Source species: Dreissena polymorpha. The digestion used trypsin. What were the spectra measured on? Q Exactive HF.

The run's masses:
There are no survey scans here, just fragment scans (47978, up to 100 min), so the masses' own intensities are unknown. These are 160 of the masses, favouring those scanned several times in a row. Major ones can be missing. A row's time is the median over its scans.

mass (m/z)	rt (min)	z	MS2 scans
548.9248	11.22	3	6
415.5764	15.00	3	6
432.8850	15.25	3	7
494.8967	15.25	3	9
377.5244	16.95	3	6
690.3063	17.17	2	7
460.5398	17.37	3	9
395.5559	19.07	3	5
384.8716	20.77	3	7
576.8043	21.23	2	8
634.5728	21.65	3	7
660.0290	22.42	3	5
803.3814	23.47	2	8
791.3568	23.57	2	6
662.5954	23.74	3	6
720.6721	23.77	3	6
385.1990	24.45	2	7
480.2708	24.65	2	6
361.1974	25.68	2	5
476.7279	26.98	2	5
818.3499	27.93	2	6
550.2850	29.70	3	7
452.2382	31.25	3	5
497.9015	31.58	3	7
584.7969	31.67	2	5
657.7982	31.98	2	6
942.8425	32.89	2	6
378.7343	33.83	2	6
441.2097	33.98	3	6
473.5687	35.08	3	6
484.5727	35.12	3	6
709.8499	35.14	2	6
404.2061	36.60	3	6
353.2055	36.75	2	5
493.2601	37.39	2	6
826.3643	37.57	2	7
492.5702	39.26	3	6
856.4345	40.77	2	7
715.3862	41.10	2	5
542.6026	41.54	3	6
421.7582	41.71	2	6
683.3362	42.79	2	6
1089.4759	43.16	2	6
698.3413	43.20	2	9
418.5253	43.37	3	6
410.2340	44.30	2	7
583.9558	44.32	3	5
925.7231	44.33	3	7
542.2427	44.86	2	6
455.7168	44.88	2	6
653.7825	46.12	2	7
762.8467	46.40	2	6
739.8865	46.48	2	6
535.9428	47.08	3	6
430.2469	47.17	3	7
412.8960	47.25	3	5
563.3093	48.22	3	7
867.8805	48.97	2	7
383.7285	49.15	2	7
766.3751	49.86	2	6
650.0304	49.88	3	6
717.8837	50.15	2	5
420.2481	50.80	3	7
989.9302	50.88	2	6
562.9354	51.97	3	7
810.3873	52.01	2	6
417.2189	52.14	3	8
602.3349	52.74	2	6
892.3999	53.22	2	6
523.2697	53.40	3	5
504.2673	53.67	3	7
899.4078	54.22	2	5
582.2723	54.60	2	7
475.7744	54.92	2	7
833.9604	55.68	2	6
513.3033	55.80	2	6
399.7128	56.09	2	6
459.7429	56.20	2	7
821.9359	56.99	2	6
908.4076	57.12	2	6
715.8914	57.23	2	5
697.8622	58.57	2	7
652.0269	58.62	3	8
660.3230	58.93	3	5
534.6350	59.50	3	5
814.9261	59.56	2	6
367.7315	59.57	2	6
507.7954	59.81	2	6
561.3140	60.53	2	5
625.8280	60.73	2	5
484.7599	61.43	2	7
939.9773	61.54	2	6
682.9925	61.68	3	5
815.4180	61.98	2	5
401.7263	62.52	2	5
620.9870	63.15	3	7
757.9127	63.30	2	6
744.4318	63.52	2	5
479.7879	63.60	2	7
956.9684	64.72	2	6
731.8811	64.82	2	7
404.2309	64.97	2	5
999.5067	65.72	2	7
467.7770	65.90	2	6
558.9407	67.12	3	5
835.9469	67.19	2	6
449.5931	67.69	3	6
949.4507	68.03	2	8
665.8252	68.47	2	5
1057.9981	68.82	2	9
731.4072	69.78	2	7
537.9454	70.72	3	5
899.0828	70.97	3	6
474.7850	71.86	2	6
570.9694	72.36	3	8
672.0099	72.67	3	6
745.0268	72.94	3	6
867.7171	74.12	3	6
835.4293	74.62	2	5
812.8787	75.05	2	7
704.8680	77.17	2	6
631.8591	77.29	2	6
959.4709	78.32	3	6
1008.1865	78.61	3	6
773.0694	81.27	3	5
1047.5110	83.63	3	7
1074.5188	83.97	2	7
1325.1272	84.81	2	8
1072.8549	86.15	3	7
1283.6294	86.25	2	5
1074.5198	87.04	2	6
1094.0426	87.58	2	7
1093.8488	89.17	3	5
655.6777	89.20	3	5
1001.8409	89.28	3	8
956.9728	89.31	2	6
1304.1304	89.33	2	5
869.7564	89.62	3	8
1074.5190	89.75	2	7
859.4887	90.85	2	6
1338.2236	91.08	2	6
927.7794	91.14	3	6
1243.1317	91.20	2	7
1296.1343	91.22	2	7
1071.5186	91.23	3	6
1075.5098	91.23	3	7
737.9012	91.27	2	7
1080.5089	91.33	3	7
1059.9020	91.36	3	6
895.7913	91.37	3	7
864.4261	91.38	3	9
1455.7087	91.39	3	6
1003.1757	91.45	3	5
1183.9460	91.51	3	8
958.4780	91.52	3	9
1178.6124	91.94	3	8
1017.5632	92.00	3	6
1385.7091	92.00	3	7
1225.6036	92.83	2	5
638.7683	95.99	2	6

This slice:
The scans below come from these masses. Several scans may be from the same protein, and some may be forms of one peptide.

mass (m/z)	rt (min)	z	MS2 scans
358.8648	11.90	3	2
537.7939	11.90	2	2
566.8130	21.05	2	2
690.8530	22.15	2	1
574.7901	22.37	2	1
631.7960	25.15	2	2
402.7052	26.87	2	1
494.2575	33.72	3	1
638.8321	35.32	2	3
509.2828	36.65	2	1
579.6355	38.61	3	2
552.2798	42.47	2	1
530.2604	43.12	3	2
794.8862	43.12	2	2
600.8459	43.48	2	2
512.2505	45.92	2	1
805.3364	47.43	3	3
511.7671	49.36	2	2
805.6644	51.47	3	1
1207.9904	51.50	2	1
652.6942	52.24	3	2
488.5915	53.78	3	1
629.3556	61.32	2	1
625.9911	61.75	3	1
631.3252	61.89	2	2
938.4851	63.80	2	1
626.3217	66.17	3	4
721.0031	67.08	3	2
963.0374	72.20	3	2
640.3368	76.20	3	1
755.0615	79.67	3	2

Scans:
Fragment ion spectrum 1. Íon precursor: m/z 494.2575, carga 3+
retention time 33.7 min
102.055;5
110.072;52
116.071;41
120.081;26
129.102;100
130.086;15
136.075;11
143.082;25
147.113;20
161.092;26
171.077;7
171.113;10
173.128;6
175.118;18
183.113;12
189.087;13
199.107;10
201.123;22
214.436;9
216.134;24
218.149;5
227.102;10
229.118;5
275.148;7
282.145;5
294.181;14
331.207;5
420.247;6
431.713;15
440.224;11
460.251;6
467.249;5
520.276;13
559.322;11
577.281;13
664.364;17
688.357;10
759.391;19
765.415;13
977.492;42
Peaks accounted for: 147.113 y1+ +K | 294.181 y2+ +F | 520.276 y4+ +PE | 440.224 b4+ | 577.281 b5+ +H | 431.713 b8++ +VEG | 129.102 y1-H2O+ | 130.086 y1-NH3+ | 102.055 imm E | 110.072 imm H | 120.081 imm F
Candidate sequences:
1. RPGEHVEGVPEFK (99%)
Source protein: Peptidase M14 domain-containing protein (DPMN_026646, A0A9D4REI5)

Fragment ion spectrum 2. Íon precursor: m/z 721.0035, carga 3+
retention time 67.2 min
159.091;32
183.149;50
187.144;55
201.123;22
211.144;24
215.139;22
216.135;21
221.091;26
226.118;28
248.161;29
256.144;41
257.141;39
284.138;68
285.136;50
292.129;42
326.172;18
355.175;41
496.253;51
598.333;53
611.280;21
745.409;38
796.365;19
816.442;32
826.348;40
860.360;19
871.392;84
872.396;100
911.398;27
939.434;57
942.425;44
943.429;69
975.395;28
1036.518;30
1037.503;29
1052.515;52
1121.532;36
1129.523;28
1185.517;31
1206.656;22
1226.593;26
Peaks accounted for: 860.360 y6+ | 975.395 y7+ +D | 1185.517 y9+ +PI | 285.136 b2+ +HF | 598.333 b5+ +SLL | 745.409 b6+ +F | 816.442 b7+ +A | 796.365 y6-CH4SO+ | 911.398 y7-CH4SO+ | 257.141 a2+
Candidate sequences:
1. HFSLLFAC[+57.0215]PIDYKM[+15.9949]C[+57.0215]DK (90%)
Source protein: C1q domain-containing protein (DPMN_163973, A0A9D4EUZ5)
Apparently also in the isolation window: GYAVLIC[+57.0215]NETFR, charge 2, m/z 721.86; its peaks: 221.091 b2+ | 292.129 b3+ | 826.348 y6+ | 939.434 y7+ | 1052.515 y8+ | 1121.532 b10+

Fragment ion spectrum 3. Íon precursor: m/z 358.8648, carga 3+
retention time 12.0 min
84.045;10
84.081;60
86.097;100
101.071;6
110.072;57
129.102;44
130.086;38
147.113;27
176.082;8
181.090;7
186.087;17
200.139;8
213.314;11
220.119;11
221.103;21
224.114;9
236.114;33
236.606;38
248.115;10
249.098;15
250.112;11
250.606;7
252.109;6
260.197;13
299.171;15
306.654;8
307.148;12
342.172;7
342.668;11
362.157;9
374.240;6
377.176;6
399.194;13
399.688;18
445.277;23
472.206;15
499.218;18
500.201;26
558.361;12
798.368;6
Peaks accounted for: 147.113 y1+ +K | 260.197 y2+ +I | 374.240 y3+ +N | 445.277 y4+ +A | 558.361 y5+ +L | 129.102 y1-H2O+ | 130.086 y1-NH3+ | 248.115 b2-H2O+ | 249.098 b2-NH3+ | 362.157 b4-H2O+ | 499.218 b5-H2O+ | 500.201 b5-NH3+ | 250.112 b5-H2O++ | 250.606 b5-NH3++ | 306.654 b6-H2O++ | 307.148 b6-NH3++ | 342.172 b7-H2O++ | 342.668 b7-NH3++ | 798.368 b8-NH3+ | 399.194 b8-H2O++ | 399.688 b8-NH3++ | 101.071 a1+ | 186.087 internal-AN | 252.109 internal-HGG | 299.171 internal-LAN | 84.045 imm Q-NH3 | 84.081 imm K-NH3 | 86.097 imm L/I | 110.072 imm H
Candidate sequences:
1. QHGGHLANIK (99%)
Source protein: C-type lectin domain-containing protein (DPMN_160542, A0A9D4ENN9)

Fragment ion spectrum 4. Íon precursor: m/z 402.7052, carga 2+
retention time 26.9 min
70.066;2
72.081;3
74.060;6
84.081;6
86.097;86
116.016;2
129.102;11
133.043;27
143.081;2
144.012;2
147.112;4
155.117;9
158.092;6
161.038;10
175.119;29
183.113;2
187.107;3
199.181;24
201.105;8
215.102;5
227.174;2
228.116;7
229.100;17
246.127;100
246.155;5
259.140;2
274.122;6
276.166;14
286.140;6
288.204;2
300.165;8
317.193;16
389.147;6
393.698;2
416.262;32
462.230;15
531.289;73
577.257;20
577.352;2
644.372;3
Peaks accounted for: 175.119 y1+ +R | 246.155 y2+ +A | 317.193 y3+ +A | 416.262 y4+ +V | 531.289 y5+ +D | 644.372 y6+ +I | 274.122 b2+ +C[+57.0215]I | 389.147 b3+ +D | 158.092 y1-NH3+ | 300.165 y3-NH3+ | 133.043 a1+ | 246.127 a2+ | 393.698 precursor-H2O++ | 143.081 internal-AA | 187.107 internal-DV-CO | 215.102 internal-DV | 286.140 internal-DVA | 72.081 imm V | 86.097 imm L/I
Candidate sequences:
1. C[+57.0215]IDVAAR (99%)
Source protein: C-type lectin domain-containing protein (DPMN_160542, A0A9D4ENN9)

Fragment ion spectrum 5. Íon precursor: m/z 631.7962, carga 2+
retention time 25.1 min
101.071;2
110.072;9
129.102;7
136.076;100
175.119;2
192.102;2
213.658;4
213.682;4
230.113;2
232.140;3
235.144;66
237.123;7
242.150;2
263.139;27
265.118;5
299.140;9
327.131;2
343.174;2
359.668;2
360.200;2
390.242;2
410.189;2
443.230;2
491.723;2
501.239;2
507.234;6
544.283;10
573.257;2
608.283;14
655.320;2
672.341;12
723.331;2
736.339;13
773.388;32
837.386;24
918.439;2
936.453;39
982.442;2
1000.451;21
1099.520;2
Peaks accounted for: 175.119 y1+ +R | 232.140 y2+ +G | 360.200 y3+ +Q | 507.234 y4+ +M[+15.9949] | 608.283 y5+ +T | 736.339 y6+ +Q | 837.386 y7+ +T | 1000.451 y8+ +Y | 263.139 b2+ +VY | 343.174 y3-NH3+ | 544.283 y5-CH4SO+ | 672.341 y6-CH4SO+ | 359.668 y6-H2O++ | 773.388 y7-CH4SO+ | 410.189 y7-H2O++ | 936.453 y8-CH4SO+ | 982.442 y8-H2O+ | 491.723 y8-H2O++ | 1099.520 y9-CH4SO+ | 573.257 y9-H2O++ | 235.144 a2+ | 230.113 internal-TQ | 237.123 internal-YT-CO | 265.118 internal-YT | 299.140 internal-YY-CO | 327.131 internal-YY | 101.071 imm Q | 136.076 imm Y
Candidate sequences:
1. VYYTQTM[+15.9949]QGR (99%)
Source protein: C1q domain-containing protein (DPMN_163973, A0A9D4EUZ5)

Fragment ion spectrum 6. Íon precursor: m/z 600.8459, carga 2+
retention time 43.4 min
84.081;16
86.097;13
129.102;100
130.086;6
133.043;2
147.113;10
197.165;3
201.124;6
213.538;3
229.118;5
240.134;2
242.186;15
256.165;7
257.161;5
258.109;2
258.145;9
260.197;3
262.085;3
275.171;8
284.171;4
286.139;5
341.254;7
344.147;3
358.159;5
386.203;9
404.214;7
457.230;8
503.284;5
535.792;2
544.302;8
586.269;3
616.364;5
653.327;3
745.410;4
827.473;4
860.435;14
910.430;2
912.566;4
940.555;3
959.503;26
Peaks accounted for: 147.113 y1+ +K | 275.171 y2+ +Q | 404.214 y3+ +E | 503.284 y4+ +V | 616.364 y5+ +L | 745.410 y6+ +E | 860.435 y7+ +D | 959.503 y8+ +V | 544.302 y9++ +K | 242.186 b2+ +LK | 341.254 b3+ +V | 129.102 y1-H2O+ | 130.086 y1-NH3+ | 257.161 y2-H2O+ | 258.145 y2-NH3+ | 386.203 y3-H2O+ | 535.792 y9-NH3++ | 201.124 internal-VE-CO | 229.118 internal-VE | 258.109 internal-EQ | 344.147 internal-VDE | 358.159 internal-DEL | 457.230 internal-VDEL | 84.081 imm K-NH3 | 86.097 imm L/I
Candidate sequences:
1. LKVDELVEQK (99%)
Source protein: C-type lectin domain-containing protein (DPMN_160542, A0A9D4ENN9)

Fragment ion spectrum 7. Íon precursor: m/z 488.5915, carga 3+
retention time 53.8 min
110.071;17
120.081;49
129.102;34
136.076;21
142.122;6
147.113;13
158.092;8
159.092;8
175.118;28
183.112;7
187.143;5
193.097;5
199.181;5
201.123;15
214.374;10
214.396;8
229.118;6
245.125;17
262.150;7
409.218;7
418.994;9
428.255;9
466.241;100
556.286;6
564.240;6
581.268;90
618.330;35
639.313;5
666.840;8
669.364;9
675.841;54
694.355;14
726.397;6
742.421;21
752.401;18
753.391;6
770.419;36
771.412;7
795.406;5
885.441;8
Peaks accounted for: 175.118 y1+ +R | 262.150 y2+ +S | 409.218 y3+ +F | 466.241 y4+ +G | 581.268 y5+ +D | 694.355 y6+ +L | 795.406 y7+ +T | 618.330 y11++ | 675.841 y12++ +D | 229.118 b2+ +LD | 669.364 b6+ | 770.419 b7+ +T | 158.092 y1-NH3+ | 245.125 y2-NH3+ | 564.240 y5-NH3+ | 666.840 y12-H2O++ | 752.401 b7-H2O+ | 753.391 b7-NH3+ | 201.123 a2+ | 742.421 a7+ | 120.081 imm F
Candidate sequences:
1. LDGRLNTLDGFSR (99%)
Source protein: C-type lectin domain-containing protein (DPMN_160542, A0A9D4ENN9)

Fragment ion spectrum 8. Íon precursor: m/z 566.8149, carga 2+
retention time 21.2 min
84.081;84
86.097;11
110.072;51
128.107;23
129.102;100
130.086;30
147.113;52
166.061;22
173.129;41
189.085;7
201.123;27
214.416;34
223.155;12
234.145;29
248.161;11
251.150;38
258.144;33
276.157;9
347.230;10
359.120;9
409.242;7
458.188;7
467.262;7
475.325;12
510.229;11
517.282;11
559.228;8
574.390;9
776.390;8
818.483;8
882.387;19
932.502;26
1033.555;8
Peaks accounted for: 147.113 y1+ +K | 234.145 y2+ +S | 347.230 y3+ +I | 475.325 y4+ +K | 574.390 y5+ +V | 409.242 y7++ +NE | 932.502 y8+ +D | 1033.555 y9+ +T | 517.282 y9++ | 201.123 b2+ +VT | 559.228 b5+ +DNE | 129.102 y1-H2O+ | 130.086 y1-NH3+ | 173.129 a2+ | 359.120 internal-DNE | 458.188 internal-DNEV | 84.081 imm K-NH3 | 86.097 imm L/I
Candidate sequences:
1. VTDNEVKISK (99%)
Source protein: C1q domain-containing protein (DPMN_163973, A0A9D4EUZ5)

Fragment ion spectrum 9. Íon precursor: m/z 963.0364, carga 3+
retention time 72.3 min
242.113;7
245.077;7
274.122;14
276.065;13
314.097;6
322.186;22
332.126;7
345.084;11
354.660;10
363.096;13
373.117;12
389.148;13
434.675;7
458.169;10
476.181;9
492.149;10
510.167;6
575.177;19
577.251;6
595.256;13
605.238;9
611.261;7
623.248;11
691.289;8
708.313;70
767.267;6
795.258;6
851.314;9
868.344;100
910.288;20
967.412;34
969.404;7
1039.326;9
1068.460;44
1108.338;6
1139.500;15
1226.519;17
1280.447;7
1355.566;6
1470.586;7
Peaks accounted for: 322.186 y2+ +FR | 611.261 y4+ +C[+57.0215]E | 708.313 y5+ +P | 354.660 y5++ | 868.344 y6+ +C[+57.0215] | 434.675 y6++ | 967.412 y7+ +V | 1068.460 y8+ +T | 1139.500 y9+ +A | 1226.519 y10+ +S | 1355.566 y11+ +E | 1470.586 y12+ +D | 274.122 b2+ +LC[+57.0215] | 389.148 b3+ +D | 476.181 b4+ +S | 623.248 b5+ +F | 691.289 y5-NH3+ | 851.314 y6-NH3+ | 458.169 b4-H2O+ | 605.238 b5-H2O+ | 595.256 a5+ | 245.077 internal-DE | 276.065 internal-C[+57.0215]D | 345.084 internal-C[+57.0215]DS-H2O | 363.096 internal-C[+57.0215]DS | 373.117 internal-PDC[+57.0215] | 510.167 internal-C[+57.0215]DSF | 575.177 internal-PDC[+57.0215]SD
Candidate sequences:
1. LC[+57.0215]DSFPDC[+57.0215]SDGYDESATVC[+57.0215]PC[+57.0215]EFR (99%)
Source protein: C1q domain-containing protein (DPMN_163973, A0A9D4EUZ5)

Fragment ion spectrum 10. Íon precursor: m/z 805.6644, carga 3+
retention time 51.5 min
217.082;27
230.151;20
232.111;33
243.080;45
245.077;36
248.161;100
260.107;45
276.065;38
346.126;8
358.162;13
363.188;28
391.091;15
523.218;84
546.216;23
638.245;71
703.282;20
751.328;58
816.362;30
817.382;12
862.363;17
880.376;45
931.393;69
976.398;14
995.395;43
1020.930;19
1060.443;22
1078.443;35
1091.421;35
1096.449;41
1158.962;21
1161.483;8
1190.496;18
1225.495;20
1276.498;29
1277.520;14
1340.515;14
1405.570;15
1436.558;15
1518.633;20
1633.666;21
Peaks accounted for: 248.161 y2+ +TK | 363.188 y3+ +D | 523.218 y4+ +C[+57.0215] | 638.245 y5+ +D | 751.328 y6+ +L | 880.376 y7+ +E | 995.395 y8+ +D | 1096.449 y9+ +T | 1225.495 y10+ +E | 1340.515 y11+ +D | 1020.930 y17++ | 1078.443 y18++ +N[+0.9840] | 260.107 b2+ +VC[+57.0215] | 1190.496 b10+ | 230.151 y2-H2O+ | 862.363 y7-H2O+ | 232.111 a2+ | 217.082 internal-TD | 245.077 internal-DE | 276.065 internal-C[+57.0215]N[+0.9840] | 346.126 internal-DET | 358.162 internal-LDE | 391.091 internal-DC[+57.0215]D
Candidate sequences:
1. VC[+57.0215]N[+0.9840]GVRDC[+57.0215]LDETDELDC[+57.0215]DTK (98%)
Source protein: C1q domain-containing protein (DPMN_163973, A0A9D4EUZ5)

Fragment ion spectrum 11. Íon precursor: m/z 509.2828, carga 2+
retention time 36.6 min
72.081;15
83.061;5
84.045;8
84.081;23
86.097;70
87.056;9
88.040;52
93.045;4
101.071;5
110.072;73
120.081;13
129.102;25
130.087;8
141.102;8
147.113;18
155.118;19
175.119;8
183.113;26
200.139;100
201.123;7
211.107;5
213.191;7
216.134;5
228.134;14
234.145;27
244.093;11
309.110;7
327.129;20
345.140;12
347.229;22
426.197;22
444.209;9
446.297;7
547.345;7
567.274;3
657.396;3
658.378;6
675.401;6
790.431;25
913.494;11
Peaks accounted for: 147.113 y1+ +K | 234.145 y2+ +S | 347.229 y3+ +I | 446.297 y4+ +V | 547.345 y5+ +T | 675.401 y6+ +Q | 790.431 y7+ +D | 228.134 b2+ +NL | 129.102 y1-H2O+ | 130.087 y1-NH3+ | 216.134 y2-H2O+ | 657.396 y6-H2O+ | 658.378 y6-NH3+ | 211.107 b2-NH3+ | 87.056 a1+ | 200.139 a2+ | 183.113 internal-TV-H2O | 201.123 internal-TV | 244.093 internal-DQ | 327.129 internal-DQT-H2O | 345.140 internal-DQT | 444.209 internal-DQTV | 72.081 imm V | 84.045 imm Q-NH3 | 84.081 imm K-NH3 | 86.097 imm L/I | 88.040 imm D | 101.071 imm Q
Candidate sequences:
1. NLDQTVISK (99%)
Source protein: C-type lectin domain-containing protein (DPMN_160542, A0A9D4ENN9)

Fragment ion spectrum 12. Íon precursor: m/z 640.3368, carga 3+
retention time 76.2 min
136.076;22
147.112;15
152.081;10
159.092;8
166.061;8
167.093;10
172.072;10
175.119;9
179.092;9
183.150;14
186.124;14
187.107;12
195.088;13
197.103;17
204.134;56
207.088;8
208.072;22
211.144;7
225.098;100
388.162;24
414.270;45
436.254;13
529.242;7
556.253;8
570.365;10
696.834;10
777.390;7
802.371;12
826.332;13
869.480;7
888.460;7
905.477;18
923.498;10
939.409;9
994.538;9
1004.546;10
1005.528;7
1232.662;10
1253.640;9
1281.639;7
Peaks accounted for: none
Candidate sequences: none found

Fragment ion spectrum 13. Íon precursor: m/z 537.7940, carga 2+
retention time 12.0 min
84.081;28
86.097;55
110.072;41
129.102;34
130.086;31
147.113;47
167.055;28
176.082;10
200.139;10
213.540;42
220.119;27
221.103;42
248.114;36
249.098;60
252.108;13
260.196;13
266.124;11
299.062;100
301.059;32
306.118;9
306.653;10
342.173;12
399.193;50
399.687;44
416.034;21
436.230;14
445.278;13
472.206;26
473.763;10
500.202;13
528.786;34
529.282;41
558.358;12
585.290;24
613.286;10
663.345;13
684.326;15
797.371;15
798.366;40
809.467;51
Same neutral mass as scan 3, at another charge and at about the same time. Recurring here: scan 3's y1+, y2+, y4+ and y5+.
Peaks accounted for: 147.113 y1+ +K | 260.196 y2+ +I | 445.278 y4+ +AN | 558.358 y5+ +L | 809.467 y8+ +GGH | 473.763 y9++ +H | 266.124 b2+ +QH | 129.102 y1-H2O+ | 130.086 y1-NH3+ | 248.114 b2-H2O+ | 249.098 b2-NH3+ | 306.118 b3-NH3+ | 500.202 b5-NH3+ | 613.286 b6-NH3+ | 306.653 b6-H2O++ | 684.326 b7-NH3+ | 342.173 b7-H2O++ | 797.371 b8-H2O+ | 798.366 b8-NH3+ | 399.193 b8-H2O++ | 399.687 b8-NH3++ | 528.786 precursor-H2O++ | 529.282 precursor-NH3++ | 252.108 internal-HGG | 436.230 internal-HLAN | 84.081 imm K-NH3 | 86.097 imm L/I | 110.072 imm H
Candidate sequences:
1. QHGGHLANIK (99%)
Source protein: C-type lectin domain-containing protein (DPMN_160542, A0A9D4ENN9)

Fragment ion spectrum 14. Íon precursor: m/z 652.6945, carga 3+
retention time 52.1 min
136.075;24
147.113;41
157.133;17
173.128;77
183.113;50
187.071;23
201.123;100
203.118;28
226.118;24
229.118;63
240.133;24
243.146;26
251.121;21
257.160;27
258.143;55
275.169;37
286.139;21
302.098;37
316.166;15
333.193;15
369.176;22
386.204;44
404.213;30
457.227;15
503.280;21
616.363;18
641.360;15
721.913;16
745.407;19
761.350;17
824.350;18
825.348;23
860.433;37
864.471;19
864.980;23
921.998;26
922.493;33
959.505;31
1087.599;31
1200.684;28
Relative to scan 6, the neutral mass is about 755.38 Da heavier. Recurring here: scan 6's y1+, y2+, y3+, y4+, y5+, y6+, y7+ and y8+. Shifted by that mass, divided by the ion's charge: scan 6's y9++ to 921.998 (y16++ here).
Peaks accounted for: 147.113 y1+ +K | 275.169 y2+ +Q | 404.213 y3+ +E | 503.280 y4+ +V | 616.363 y5+ +L | 745.407 y6+ +E | 860.433 y7+ +D | 959.505 y8+ +V | 1087.599 y9+ +K | 1200.684 y10+ +L | 721.913 y12++ +NK | 864.471 y15++ +GEV | 921.998 y16++ +D | 229.118 b2+ +LD | 286.139 b3+ +G | 257.160 y2-H2O+ | 386.204 y3-H2O+ | 201.123 a2+ | 258.143 a3+ | 187.071 internal-GE | 243.146 internal-NK | 302.098 internal-DGE | 457.227 internal-VDEL | 864.980 y15++ 13C | 922.493 y16++ 13C
Candidate sequences:
1. LDGEVNKLKVDELVEQK (99%)
Source protein: C-type lectin domain-containing protein (DPMN_160542, A0A9D4ENN9)

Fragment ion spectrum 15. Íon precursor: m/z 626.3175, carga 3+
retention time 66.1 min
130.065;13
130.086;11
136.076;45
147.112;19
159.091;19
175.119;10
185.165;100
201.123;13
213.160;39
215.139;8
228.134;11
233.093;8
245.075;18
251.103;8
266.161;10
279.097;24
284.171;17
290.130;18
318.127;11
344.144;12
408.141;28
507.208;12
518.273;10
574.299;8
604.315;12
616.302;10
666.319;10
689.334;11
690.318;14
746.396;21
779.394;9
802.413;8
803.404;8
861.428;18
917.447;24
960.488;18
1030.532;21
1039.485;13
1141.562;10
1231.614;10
Peaks accounted for: 147.112 y1+ +K | 284.171 y2+ +H | 518.273 y4+ +AY | 690.318 y6+ +GN[+0.9840] | 803.404 y7+ +L | 917.447 y8+ +N | 1030.532 y9+ +L | 213.160 b2+ +VI | 130.086 y1-NH3+ | 266.161 y2-H2O+ | 1141.562 y10-NH3+ | 185.165 a2+ | 228.134 internal-VQ | 245.075 internal-DE | 251.103 internal-YD-CO | 279.097 internal-YD | 344.144 internal-DEV | 408.141 internal-YDE | 507.208 internal-YDEV | 136.076 imm Y
Candidate sequences:
1. VIYDEVQLNLGN[+0.9840]AYHK (80%)
2. VIYDEVQLN[+0.9840]LGNAYHK (15%)
These differ only in where the modification sits.
Source protein: C1q domain-containing protein (DPMN_163973, A0A9D4EUZ5)

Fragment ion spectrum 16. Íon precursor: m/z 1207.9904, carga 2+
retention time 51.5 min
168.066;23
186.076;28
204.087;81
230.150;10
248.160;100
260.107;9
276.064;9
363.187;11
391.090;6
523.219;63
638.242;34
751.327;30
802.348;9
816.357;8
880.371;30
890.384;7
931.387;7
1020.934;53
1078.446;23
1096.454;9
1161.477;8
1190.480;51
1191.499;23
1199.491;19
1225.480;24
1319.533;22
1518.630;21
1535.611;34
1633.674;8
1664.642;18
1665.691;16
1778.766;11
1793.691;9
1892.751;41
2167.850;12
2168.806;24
Same neutral mass as scan 10, at another charge and at about the same time. The peaks in common include that scan's y4+, y5+, y6+, y7+, y9+, y10+, y17++ and y18++.
Peaks accounted for: 248.160 y2+ +TK | 363.187 y3+ +D | 523.219 y4+ +C[+57.0215] | 638.242 y5+ +D | 751.327 y6+ +L | 880.371 y7+ +E | 1096.454 y9+ +TD | 1225.480 y10+ +E | 1020.934 y17++ | 1078.446 y18++ +N[+0.9840] | 260.107 b2+ +VC[+57.0215] | 802.348 b7+ | 1190.480 b10+ +C[+57.0215]LD | 1319.533 b11+ +E | 1535.611 b13+ +TD | 1664.642 b14+ +E | 1892.751 b16+ +LD | 2167.850 b18+ +C[+57.0215]D | 230.150 y2-H2O+ | 1199.491 precursor-NH3++ | 276.064 internal-C[+57.0215]N[+0.9840] | 391.090 internal-DC[+57.0215]D
Candidate sequences:
1. VC[+57.0215]N[+0.9840]GVRDC[+57.0215]LDETDELDC[+57.0215]DTK (98%)
Source protein: C1q domain-containing protein (DPMN_163973, A0A9D4EUZ5)

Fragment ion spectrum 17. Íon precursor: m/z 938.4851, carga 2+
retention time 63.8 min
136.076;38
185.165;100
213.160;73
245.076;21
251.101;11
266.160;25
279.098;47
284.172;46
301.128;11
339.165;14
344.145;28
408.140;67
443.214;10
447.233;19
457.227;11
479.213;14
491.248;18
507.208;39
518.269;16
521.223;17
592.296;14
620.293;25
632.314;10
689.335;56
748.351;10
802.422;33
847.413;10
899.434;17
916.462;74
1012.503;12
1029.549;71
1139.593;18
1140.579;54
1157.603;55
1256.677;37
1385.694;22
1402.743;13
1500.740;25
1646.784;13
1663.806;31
Peaks accounted for: 284.172 y2+ +HK | 447.233 y3+ +Y | 518.269 y4+ +A | 632.314 y5+ +N | 689.335 y6+ +G | 802.422 y7+ +L | 916.462 y8+ +N | 1029.549 y9+ +L | 1157.603 y10+ +Q | 1256.677 y11+ +V | 1385.694 y12+ +E | 1500.740 y13+ +D | 1663.806 y14+ +Y | 213.160 b2+ +VI | 491.248 b4+ +YD | 620.293 b5+ +E | 847.413 b7+ +VQ | 266.160 y2-H2O+ | 899.434 y8-NH3+ | 1140.579 y10-NH3+ | 1646.784 y14-NH3+ | 185.165 a2+ | 592.296 a5+ | 245.076 internal-DE | 251.101 internal-YD-CO | 279.098 internal-YD | 301.128 internal-YH | 344.145 internal-DEV | 408.140 internal-YDE | 507.208 internal-YDEV | 521.223 internal-IYDE | 136.076 imm Y
Candidate sequences:
1. VIYDEVQLNLGNAYHK (99%)
Source protein: C1q domain-containing protein (DPMN_163973, A0A9D4EUZ5)

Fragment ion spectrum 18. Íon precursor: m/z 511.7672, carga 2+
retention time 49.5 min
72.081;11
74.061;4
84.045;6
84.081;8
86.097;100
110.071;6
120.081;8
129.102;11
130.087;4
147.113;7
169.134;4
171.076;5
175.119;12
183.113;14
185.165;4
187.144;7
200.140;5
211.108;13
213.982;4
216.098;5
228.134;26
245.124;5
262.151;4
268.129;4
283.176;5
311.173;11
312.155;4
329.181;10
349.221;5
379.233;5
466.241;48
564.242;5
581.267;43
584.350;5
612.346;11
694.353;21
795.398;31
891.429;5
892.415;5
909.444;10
Relative to scan 7, this peptide measures about 441.23 Da lighter. Shared peaks include that scan's y1+, y2+, y4+, y5+, y6+ and y7+. Moved by the same mass: that scan's b6+ to 228.134 (b2+ here), b7+ to 329.181 (b3+ here).
Peaks accounted for: 175.119 y1+ +R | 262.151 y2+ +S | 466.241 y4+ +GF | 581.267 y5+ +D | 694.353 y6+ +L | 795.398 y7+ +T | 909.444 y8+ +N | 228.134 b2+ +LN | 329.181 b3+ +T | 245.124 y2-NH3+ | 564.242 y5-NH3+ | 891.429 y8-H2O+ | 892.415 y8-NH3+ | 211.108 b2-NH3+ | 311.173 b3-H2O+ | 312.155 b3-NH3+ | 200.140 a2+ | 216.098 internal-NT | 74.061 imm T | 86.097 imm L/I | 120.081 imm F
Candidate sequences:
1. LNTLDGFSR (99%)
Source protein: C-type lectin domain-containing protein (DPMN_160542, A0A9D4ENN9)

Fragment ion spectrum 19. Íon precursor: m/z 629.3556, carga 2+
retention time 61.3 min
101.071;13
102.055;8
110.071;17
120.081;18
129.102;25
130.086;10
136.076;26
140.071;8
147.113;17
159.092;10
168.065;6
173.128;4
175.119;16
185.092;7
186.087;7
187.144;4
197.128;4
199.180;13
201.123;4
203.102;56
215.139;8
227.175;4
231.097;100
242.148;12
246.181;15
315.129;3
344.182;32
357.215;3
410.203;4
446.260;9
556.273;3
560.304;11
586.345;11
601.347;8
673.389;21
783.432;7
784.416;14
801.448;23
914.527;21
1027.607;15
Peaks accounted for: 147.113 y1+ +K | 246.181 y2+ +V | 446.260 y4+ +AE | 560.304 y5+ +N | 673.389 y6+ +L | 801.448 y7+ +Q | 914.527 y8+ +L | 1027.607 y9+ +L | 231.097 b2+ +TE | 344.182 b3+ +L | 129.102 y1-H2O+ | 130.086 y1-NH3+ | 357.215 y3-H2O+ | 783.432 y7-H2O+ | 784.416 y7-NH3+ | 203.102 a2+ | 186.087 internal-NA | 199.180 internal-LL-CO | 227.175 internal-LL | 242.148 internal-LQ | 315.129 internal-NAE | 101.071 imm Q | 102.055 imm E
Candidate sequences:
1. TELLQLNAEVK (99%)
Source protein: C-type lectin domain-containing protein (DPMN_160542, A0A9D4ENN9)

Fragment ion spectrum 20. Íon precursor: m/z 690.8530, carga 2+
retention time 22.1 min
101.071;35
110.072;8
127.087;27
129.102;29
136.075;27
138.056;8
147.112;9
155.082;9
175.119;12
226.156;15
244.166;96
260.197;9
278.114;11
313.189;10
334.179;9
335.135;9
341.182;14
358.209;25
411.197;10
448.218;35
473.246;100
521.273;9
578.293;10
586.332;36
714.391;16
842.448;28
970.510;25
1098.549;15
Peaks accounted for: 175.119 y1+ +R | 473.246 y4+ +PSN | 586.332 y5+ +L | 714.391 y6+ +Q | 842.448 y7+ +Q | 970.510 y8+ +Q | 1098.549 y9+ +Q | 155.082 b2+ +GP | 411.197 b4+ +QQ | 127.087 a2+ | 101.071 imm Q
Candidate sequences:
1. GPQQQQQLPSNR (99%)
Source protein: Protein transport protein SEC23 (DPMN_096295, A0A9D4L8G5)

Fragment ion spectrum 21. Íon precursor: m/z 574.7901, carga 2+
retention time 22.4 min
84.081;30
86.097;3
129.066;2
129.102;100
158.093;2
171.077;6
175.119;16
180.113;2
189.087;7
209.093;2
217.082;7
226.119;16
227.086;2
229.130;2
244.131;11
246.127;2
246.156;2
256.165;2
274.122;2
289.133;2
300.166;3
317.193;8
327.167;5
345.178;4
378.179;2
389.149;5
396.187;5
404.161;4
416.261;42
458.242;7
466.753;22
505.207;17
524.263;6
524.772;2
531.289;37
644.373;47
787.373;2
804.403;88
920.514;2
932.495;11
Compared with scan 4, this peptide measures about 344.17 Da heavier. Shared peaks include scan 4's y1+, y2+, y3+, y4+, y5+ and y6+.
Peaks accounted for: 175.119 y1+ +R | 246.156 y2+ +A | 317.193 y3+ +A | 416.261 y4+ +V | 531.289 y5+ +D | 644.373 y6+ +I | 804.403 y7+ +C[+57.0215] | 932.495 y8+ +K | 466.753 y8++ | 524.263 y9++ +D | 217.082 b2+ +TD | 345.178 b3+ +K | 505.207 b4+ +C[+57.0215] | 158.093 y1-NH3+ | 229.130 y2-NH3+ | 300.166 y3-NH3+ | 787.373 y7-NH3+ | 458.242 y8-NH3++ | 327.167 b3-H2O+ | 189.087 a2+ | 244.131 internal-DK | 246.127 internal-C[+57.0215]I-CO | 274.122 internal-C[+57.0215]I | 289.133 internal-KC[+57.0215] | 389.149 internal-C[+57.0215]ID | 404.161 internal-DKC[+57.0215] | 84.081 imm K-NH3 | 86.097 imm L/I
Candidate sequences:
1. TDKC[+57.0215]IDVAAR (99%)
Source protein: C-type lectin domain-containing protein (DPMN_160542, A0A9D4ENN9)

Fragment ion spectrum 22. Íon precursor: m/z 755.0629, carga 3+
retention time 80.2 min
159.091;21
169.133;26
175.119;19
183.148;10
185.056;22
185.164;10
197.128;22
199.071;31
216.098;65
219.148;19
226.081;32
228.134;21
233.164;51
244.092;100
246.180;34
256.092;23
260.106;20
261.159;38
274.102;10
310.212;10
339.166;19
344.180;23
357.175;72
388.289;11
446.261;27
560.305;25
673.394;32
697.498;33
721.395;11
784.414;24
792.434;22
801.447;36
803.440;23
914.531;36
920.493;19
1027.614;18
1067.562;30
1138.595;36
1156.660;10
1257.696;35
Peaks accounted for: 246.180 y2+ +VK | 446.261 y4+ +AE | 560.305 y5+ +N | 673.394 y6+ +L | 801.447 y7+ +Q | 914.531 y8+ +L | 1027.614 y9+ +L | 1156.660 y10+ +E | 1257.696 y11+ +T | 244.092 b2+ +NE | 357.175 b3+ +L | 784.414 y7-NH3+ | 226.081 b2-H2O+ | 339.166 b3-H2O+ | 216.098 a2+ | 228.134 internal-LN | 260.106 internal-MQ | 344.180 internal-TEL
Candidate sequences:
1. NELMQNFKTELLQLNAEVK with an M+1 precursor (55%)
2. NELMQN[+0.9840]FKTELLQLNAEVK (35%)
3. NELMQ[+0.9840]NFKTELLQLNAEVK (5%)
Deamidation and a 13C precursor both add about 1 Da.
Source protein: C-type lectin domain-containing protein (DPMN_160542, A0A9D4ENN9)

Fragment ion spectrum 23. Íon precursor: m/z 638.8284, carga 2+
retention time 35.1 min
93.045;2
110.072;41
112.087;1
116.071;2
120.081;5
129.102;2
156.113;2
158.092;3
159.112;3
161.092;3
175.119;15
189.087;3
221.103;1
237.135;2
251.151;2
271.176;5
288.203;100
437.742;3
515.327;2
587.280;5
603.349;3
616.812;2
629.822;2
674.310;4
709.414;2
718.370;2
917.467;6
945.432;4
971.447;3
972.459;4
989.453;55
Peaks accounted for: 175.119 y1+ +R | 288.203 y2+ +I | 603.349 y5+ +ISD | 718.370 y6+ +D | 437.742 y7++ +R | 189.087 b2+ +TS | 674.310 b6+ | 989.453 b9+ +ISD | 158.092 y1-NH3+ | 271.176 y2-NH3+ | 971.447 b9-H2O+ | 161.092 a2+ | 629.822 precursor-H2O++ | 112.087 imm R-NH3
Candidate sequences:
1. TSVDRDISDIR (99%)
Source protein: C-type lectin domain-containing protein (DPMN_160542, A0A9D4ENN9)

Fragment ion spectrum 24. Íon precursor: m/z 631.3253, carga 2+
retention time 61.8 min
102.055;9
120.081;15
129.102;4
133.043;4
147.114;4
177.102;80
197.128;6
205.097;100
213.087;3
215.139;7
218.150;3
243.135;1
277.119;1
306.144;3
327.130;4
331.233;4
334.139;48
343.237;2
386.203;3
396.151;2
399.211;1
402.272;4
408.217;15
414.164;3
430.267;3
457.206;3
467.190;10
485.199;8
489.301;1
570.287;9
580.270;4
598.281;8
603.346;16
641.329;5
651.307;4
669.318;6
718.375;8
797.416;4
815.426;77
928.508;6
Peaks accounted for: 147.114 y1+ +K | 218.150 y2+ +A | 331.233 y3+ +L | 402.272 y4+ +A | 489.301 y5+ +S | 603.346 y7+ +GG | 718.375 y8+ +D | 815.426 y9+ +P | 408.217 y9++ | 928.508 y10+ +I | 205.097 b2+ +GF | 334.139 b3+ +E | 129.102 y1-H2O+ | 797.416 y9-H2O+ | 399.211 y9-H2O++ | 177.102 a2+ | 306.144 a3+ | 213.087 internal-PD | 215.139 internal-EI-CO | 243.135 internal-EI | 277.119 internal-FE | 327.130 internal-PDGG | 414.164 internal-PDGGS | 485.199 internal-PDGGSA | 102.055 imm E | 120.081 imm F
Candidate sequences:
1. GFEIPDGGSALAK (99%)
Source protein: C1q domain-containing protein (DPMN_163973, A0A9D4EUZ5)

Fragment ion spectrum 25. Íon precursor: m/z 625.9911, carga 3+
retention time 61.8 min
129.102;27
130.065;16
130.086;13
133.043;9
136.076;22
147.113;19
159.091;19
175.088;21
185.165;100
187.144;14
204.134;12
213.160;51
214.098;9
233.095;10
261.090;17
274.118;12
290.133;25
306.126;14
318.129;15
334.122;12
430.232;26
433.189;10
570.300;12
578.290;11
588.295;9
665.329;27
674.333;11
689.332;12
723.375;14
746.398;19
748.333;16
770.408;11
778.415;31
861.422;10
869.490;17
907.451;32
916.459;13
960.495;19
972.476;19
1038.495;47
The same neutral mass as scan 17, at another charge, but 2 min earlier. Recurring here: scan 17's b2+, y6+ and y8+.
Peaks accounted for: 147.113 y1+ +K | 689.332 y6+ | 916.459 y8+ +NL | 213.160 b2+ +VI | 960.495 b8+ | 129.102 y1-H2O+ | 130.086 y1-NH3+ | 185.165 a2+ | 136.076 imm Y
Candidate sequences:
1. VIYDEVQLNLGNAYHK (90%)
Source protein: C1q domain-containing protein (DPMN_163973, A0A9D4EUZ5)
Apparently also in the isolation window: VLMELSGC[+57.0215]TLK, charge 2, m/z 625.83; its peaks: 578.290 y5+ | 665.329 y6+ | 907.451 y8+ | 1038.495 y9+

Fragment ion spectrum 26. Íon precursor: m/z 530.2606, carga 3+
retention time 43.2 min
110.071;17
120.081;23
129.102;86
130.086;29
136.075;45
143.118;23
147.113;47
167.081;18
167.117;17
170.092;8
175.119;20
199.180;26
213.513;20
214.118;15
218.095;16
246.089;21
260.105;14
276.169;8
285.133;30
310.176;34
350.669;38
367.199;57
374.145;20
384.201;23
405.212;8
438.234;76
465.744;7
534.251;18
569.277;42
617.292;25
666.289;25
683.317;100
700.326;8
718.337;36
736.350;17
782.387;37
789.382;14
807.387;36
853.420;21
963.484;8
Peaks accounted for: 147.113 y1+ +K | 310.176 y2+ +Y | 367.199 y3+ +G | 438.234 y4+ +A | 569.277 y5+ +M | 683.317 y6+ +N | 782.387 y7+ +V | 853.420 y8+ +A | 276.169 b2+ +KF | 405.212 b3+ +E | 534.251 b4+ +E | 736.350 b6+ +TT | 807.387 b7+ +A | 129.102 y1-H2O+ | 130.086 y1-NH3+ | 666.289 y6-NH3+ | 617.292 b5-H2O+ | 718.337 b6-H2O+ | 789.382 b7-H2O+ | 214.118 internal-VN | 218.095 internal-NM-CO | 246.089 internal-NM | 260.105 internal-MAG | 120.081 imm F | 136.075 imm Y
Candidate sequences:
1. KFEETTAVNMAGYK (99%)
Source protein: C-type lectin domain-containing protein (DPMN_160542, A0A9D4ENN9)

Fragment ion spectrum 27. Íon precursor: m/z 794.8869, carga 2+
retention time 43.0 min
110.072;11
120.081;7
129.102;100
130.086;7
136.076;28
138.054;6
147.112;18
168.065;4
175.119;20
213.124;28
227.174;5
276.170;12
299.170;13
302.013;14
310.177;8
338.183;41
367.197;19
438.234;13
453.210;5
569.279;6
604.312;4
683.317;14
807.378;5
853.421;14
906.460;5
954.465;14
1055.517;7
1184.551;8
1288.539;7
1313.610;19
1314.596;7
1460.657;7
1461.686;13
Same neutral mass as scan 26, at another charge and at about the same time. The peaks in common include scan 26's b7+, y1+, y2+, y3+, y4+, y5+, y6+ and y8+.
Peaks accounted for: 147.112 y1+ +K | 310.177 y2+ +Y | 367.197 y3+ +G | 438.234 y4+ +A | 569.279 y5+ +M | 683.317 y6+ +N | 853.421 y8+ +AV | 954.465 y9+ +T | 1055.517 y10+ +T | 1184.551 y11+ +E | 1313.610 y12+ +E | 1460.657 y13+ +F | 276.170 b2+ +KF | 807.378 b7+ | 906.460 b8+ +V | 129.102 y1-H2O+ | 130.086 y1-NH3+ | 120.081 imm F | 136.076 imm Y
Candidate sequences:
1. KFEETTAVNMAGYK (99%)
Source protein: C-type lectin domain-containing protein (DPMN_160542, A0A9D4ENN9)

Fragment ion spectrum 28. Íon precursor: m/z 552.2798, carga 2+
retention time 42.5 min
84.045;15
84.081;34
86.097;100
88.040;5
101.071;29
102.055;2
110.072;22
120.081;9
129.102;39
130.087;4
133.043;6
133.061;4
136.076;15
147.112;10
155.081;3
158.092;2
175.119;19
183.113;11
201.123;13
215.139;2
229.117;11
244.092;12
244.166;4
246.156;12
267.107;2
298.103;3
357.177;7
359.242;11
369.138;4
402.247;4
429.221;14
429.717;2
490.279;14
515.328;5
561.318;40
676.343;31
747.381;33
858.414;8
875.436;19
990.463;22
Peaks accounted for: 175.119 y1+ +R | 246.156 y2+ +A | 359.242 y3+ +I | 490.279 y4+ +M | 561.318 y5+ +A | 676.343 y6+ +D | 747.381 y7+ +A | 875.436 y8+ +Q | 990.463 y9+ +D | 229.117 b2+ +ID | 357.177 b3+ +Q | 858.414 b8+ | 158.092 y1-NH3+ | 429.221 y8-H2O++ | 429.717 y8-NH3++ | 201.123 a2+ | 244.092 internal-DQ | 84.045 imm Q-NH3 | 86.097 imm L/I | 88.040 imm D | 101.071 imm Q
Candidate sequences:
1. IDQADAMIAR (99%)
Source protein: C-type lectin domain-containing protein (DPMN_160542, A0A9D4ENN9)

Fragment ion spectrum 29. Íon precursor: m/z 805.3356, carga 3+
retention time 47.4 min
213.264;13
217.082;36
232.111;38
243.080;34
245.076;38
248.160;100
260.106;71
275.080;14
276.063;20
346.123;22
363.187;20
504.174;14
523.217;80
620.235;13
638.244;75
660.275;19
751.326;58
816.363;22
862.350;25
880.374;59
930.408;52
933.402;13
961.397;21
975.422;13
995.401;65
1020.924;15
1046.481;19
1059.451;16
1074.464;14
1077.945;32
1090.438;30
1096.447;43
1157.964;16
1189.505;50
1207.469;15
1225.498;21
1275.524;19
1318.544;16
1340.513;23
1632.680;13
Against scan 16, the neutral mass is about 0.98 Da lighter. Recurring here: scan 16's y3+, y4+, y5+, y6+, y7+, y9+, y10+ and y17++. Moved by the same mass, divided by the ion's charge: scan 16's b10+ to 1189.505, b11+ to 1318.544, y18++ to 1077.945.
Peaks accounted for: 248.160 y2+ +TK | 363.187 y3+ +D | 523.217 y4+ +C[+57.0215] | 638.244 y5+ +D | 751.326 y6+ +L | 880.374 y7+ +E | 995.401 y8+ +D | 1096.447 y9+ +T | 1225.498 y10+ +E | 1340.513 y11+ +D | 1020.924 y17++ | 1077.945 y18++ +N | 1157.964 y19++ +C[+57.0215] | 260.106 b2+ +VC[+57.0215] | 961.397 b8+ | 1189.505 b10+ +LD | 1318.544 b11+ +E | 620.235 y5-H2O+ | 862.350 y7-H2O+ | 1207.469 y10-H2O+ | 232.111 a2+ | 933.402 a8+ | 217.082 internal-TD | 245.076 internal-DE | 275.080 internal-C[+57.0215]N | 276.063 internal-DC[+57.0215] | 346.123 internal-DET | 504.174 internal-DC[+57.0215]LD
Candidate sequences:
1. VC[+57.0215]NGVRDC[+57.0215]LDETDELDC[+57.0215]DTK (99%)
Source protein: C1q domain-containing protein (DPMN_163973, A0A9D4EUZ5)

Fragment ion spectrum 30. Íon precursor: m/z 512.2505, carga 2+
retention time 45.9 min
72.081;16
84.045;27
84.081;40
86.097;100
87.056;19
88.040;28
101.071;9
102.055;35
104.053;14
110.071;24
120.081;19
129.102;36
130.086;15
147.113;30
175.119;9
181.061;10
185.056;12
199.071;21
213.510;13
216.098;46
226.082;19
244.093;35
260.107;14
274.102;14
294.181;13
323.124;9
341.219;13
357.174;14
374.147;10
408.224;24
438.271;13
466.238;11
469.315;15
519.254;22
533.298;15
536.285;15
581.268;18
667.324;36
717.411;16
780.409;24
Peaks accounted for: 147.113 y1+ +K | 294.181 y2+ +F | 408.224 y3+ +N | 536.285 y4+ +Q | 667.324 y5+ +M | 780.409 y6+ +L | 244.093 b2+ +NE | 357.174 b3+ +L | 129.102 y1-H2O+ | 130.086 y1-NH3+ | 519.254 y4-NH3+ | 226.082 b2-H2O+ | 87.056 a1+ | 216.098 a2+ | 260.107 internal-MQ | 374.147 internal-MQN | 84.045 imm E-H2O | 84.081 imm K-NH3 | 86.097 imm L/I | 101.071 imm Q | 102.055 imm E | 104.053 imm M | 120.081 imm F
Candidate sequences:
1. NELMQNFK (99%)
Source protein: C-type lectin domain-containing protein (DPMN_160542, A0A9D4ENN9)

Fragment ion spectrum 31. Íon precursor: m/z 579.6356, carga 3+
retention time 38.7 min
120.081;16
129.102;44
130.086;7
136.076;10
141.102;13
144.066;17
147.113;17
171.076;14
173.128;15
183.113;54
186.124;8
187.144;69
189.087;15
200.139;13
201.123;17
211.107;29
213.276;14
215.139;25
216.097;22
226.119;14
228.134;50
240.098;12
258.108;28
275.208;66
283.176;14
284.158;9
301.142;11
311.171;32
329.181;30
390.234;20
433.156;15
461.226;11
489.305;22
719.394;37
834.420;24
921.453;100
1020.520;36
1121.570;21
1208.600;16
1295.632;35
Peaks accounted for: 147.113 y1+ +K | 275.208 y2+ +K | 390.234 y3+ +D | 489.305 y4+ +V | 719.394 y6+ +TE | 834.420 y7+ +D | 921.453 y8+ +S | 461.226 y8++ | 1020.520 y9+ +V | 1121.570 y10+ +T | 1208.600 y11+ +S | 1295.632 y12+ +S | 228.134 b2+ +LN | 329.181 b3+ +T | 129.102 y1-H2O+ | 130.086 y1-NH3+ | 211.107 b2-NH3+ | 311.171 b3-H2O+ | 200.139 a2+ | 171.076 internal-ST-H2O | 173.128 internal-LS-CO | 183.113 internal-LS-H2O | 187.144 internal-TL-CO | 189.087 internal-ST | 201.123 internal-LS | 215.139 internal-TL | 216.097 internal-NT | 433.156 internal-SDTE
Candidate sequences:
1. LNTLSSTVSDTEVDKK (99%)
Source protein: C-type lectin domain-containing protein (DPMN_160542, A0A9D4ENN9)

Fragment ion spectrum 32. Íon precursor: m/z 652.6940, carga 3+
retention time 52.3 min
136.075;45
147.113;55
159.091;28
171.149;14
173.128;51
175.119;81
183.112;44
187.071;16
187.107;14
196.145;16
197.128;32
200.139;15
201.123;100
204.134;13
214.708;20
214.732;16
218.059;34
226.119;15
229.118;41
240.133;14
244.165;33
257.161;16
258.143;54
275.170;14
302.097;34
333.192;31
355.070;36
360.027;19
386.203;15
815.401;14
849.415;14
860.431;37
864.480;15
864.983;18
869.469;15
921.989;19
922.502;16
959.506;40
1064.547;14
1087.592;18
Same precursor as scan 14 and at about the same time. Recurring here: that scan's b2+, y1+, y2+, y7+, y8+, y9+, y15++ and y16++.
Peaks accounted for: 147.113 y1+ +K | 275.170 y2+ +Q | 860.431 y7+ | 959.506 y8+ +V | 1087.592 y9+ +K | 864.480 y15++ | 921.989 y16++ +D | 229.118 b2+ +LD | 869.469 b8+ | 257.161 y2-H2O+ | 386.203 y3-H2O+ | 201.123 a2+ | 258.143 a3+ | 302.097 internal-DGE | 864.983 y15++ 13C
Candidate sequences:
1. LDGEVNKLKVDELVEQK (90%)
Source protein: C-type lectin domain-containing protein (DPMN_160542, A0A9D4ENN9)

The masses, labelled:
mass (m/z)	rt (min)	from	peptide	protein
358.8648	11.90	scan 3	QHGGHLANIK	C-type lectin domain-containing protein (A0A9D4ENN9)
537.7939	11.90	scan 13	QHGGHLANIK	C-type lectin domain-containing protein (A0A9D4ENN9)
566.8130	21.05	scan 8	VTDNEVKISK	C1q domain-containing protein (A0A9D4EUZ5)
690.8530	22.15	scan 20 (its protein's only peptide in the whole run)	GPQQQQQLPSNR	Protein transport protein SEC23 (A0A9D4L8G5) (rests on one peptide)
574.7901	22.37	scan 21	TDKC[+57.0215]IDVAAR	C-type lectin domain-containing protein (A0A9D4ENN9)
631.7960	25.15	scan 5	VYYTQTM[+15.9949]QGR	C1q domain-containing protein (A0A9D4EUZ5)
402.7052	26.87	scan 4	C[+57.0215]IDVAAR	C-type lectin domain-containing protein (A0A9D4ENN9)
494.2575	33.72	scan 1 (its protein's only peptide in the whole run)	RPGEHVEGVPEFK	Peptidase M14 domain-containing protein (A0A9D4REI5) (rests on one peptide)
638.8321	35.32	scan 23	TSVDRDISDIR	C-type lectin domain-containing protein (A0A9D4ENN9)
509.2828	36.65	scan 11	NLDQTVISK	C-type lectin domain-containing protein (A0A9D4ENN9)
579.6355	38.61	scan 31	LNTLSSTVSDTEVDKK	C-type lectin domain-containing protein (A0A9D4ENN9)
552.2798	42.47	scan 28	IDQADAMIAR	C-type lectin domain-containing protein (A0A9D4ENN9)
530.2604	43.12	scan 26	KFEETTAVNMAGYK	C-type lectin domain-containing protein (A0A9D4ENN9)
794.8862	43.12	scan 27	KFEETTAVNMAGYK	C-type lectin domain-containing protein (A0A9D4ENN9)
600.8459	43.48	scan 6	LKVDELVEQK	C-type lectin domain-containing protein (A0A9D4ENN9)
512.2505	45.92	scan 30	NELMQNFK	C-type lectin domain-containing protein (A0A9D4ENN9)
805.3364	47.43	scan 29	VC[+57.0215]NGVRDC[+57.0215]LDETDELDC[+57.0215]DTK	C1q domain-containing protein (A0A9D4EUZ5)
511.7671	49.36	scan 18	LNTLDGFSR	C-type lectin domain-containing protein (A0A9D4ENN9)
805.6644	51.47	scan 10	VC[+57.0215]N[+0.9840]GVRDC[+57.0215]LDETDELDC[+57.0215]DTK	C1q domain-containing protein (A0A9D4EUZ5)
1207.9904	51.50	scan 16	VC[+57.0215]N[+0.9840]GVRDC[+57.0215]LDETDELDC[+57.0215]DTK	C1q domain-containing protein (A0A9D4EUZ5)
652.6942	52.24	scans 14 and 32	LDGEVNKLKVDELVEQK	C-type lectin domain-containing protein (A0A9D4ENN9)
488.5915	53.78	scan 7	LDGRLNTLDGFSR	C-type lectin domain-containing protein (A0A9D4ENN9)
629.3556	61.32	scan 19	TELLQLNAEVK	C-type lectin domain-containing protein (A0A9D4ENN9)
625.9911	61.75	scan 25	VIYDEVQLNLGNAYHK	C1q domain-containing protein (A0A9D4EUZ5)
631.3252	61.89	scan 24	GFEIPDGGSALAK	C1q domain-containing protein (A0A9D4EUZ5)
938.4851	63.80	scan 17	VIYDEVQLNLGNAYHK	C1q domain-containing protein (A0A9D4EUZ5)
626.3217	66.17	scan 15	VIYDEVQLNLGN[+0.9840]AYHK (site uncertain)	C1q domain-containing protein (A0A9D4EUZ5)
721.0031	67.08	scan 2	HFSLLFAC[+57.0215]PIDYKM[+15.9949]C[+57.0215]DK	C1q domain-containing protein (A0A9D4EUZ5)
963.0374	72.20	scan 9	LC[+57.0215]DSFPDC[+57.0215]SDGYDESATVC[+57.0215]PC[+57.0215]EFR	C1q domain-containing protein (A0A9D4EUZ5)
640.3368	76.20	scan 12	unassigned	-
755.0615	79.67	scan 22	NELMQNFKTELLQLNAEVK with an M+1 precursor (uncertain)	C-type lectin domain-containing protein (A0A9D4ENN9)

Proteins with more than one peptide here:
- Scans 2, 5, 8, 9, 10, 15, 16, 17, 24, 25 and 29: 7 peptides of C1q domain-containing protein (DPMN_163973, A0A9D4EUZ5). These scans cover residues 33-45, 85-94, 127-143, 152-171, 196-219, 265-274 and 298-313 of its 408 residues.
- Scans 3, 4, 6, 7, 11, 13, 14, 18, 19, 21, 22, 23, 26, 27, 28, 30, 31 and 32: 15 peptides of C-type lectin domain-containing protein (DPMN_160542, A0A9D4ENN9). These scans cover residues 40-50, 109-124, 201-217, 220-238, 251-264, 276-284, 292-314, 323-332 and 364-373 of its 459 residues.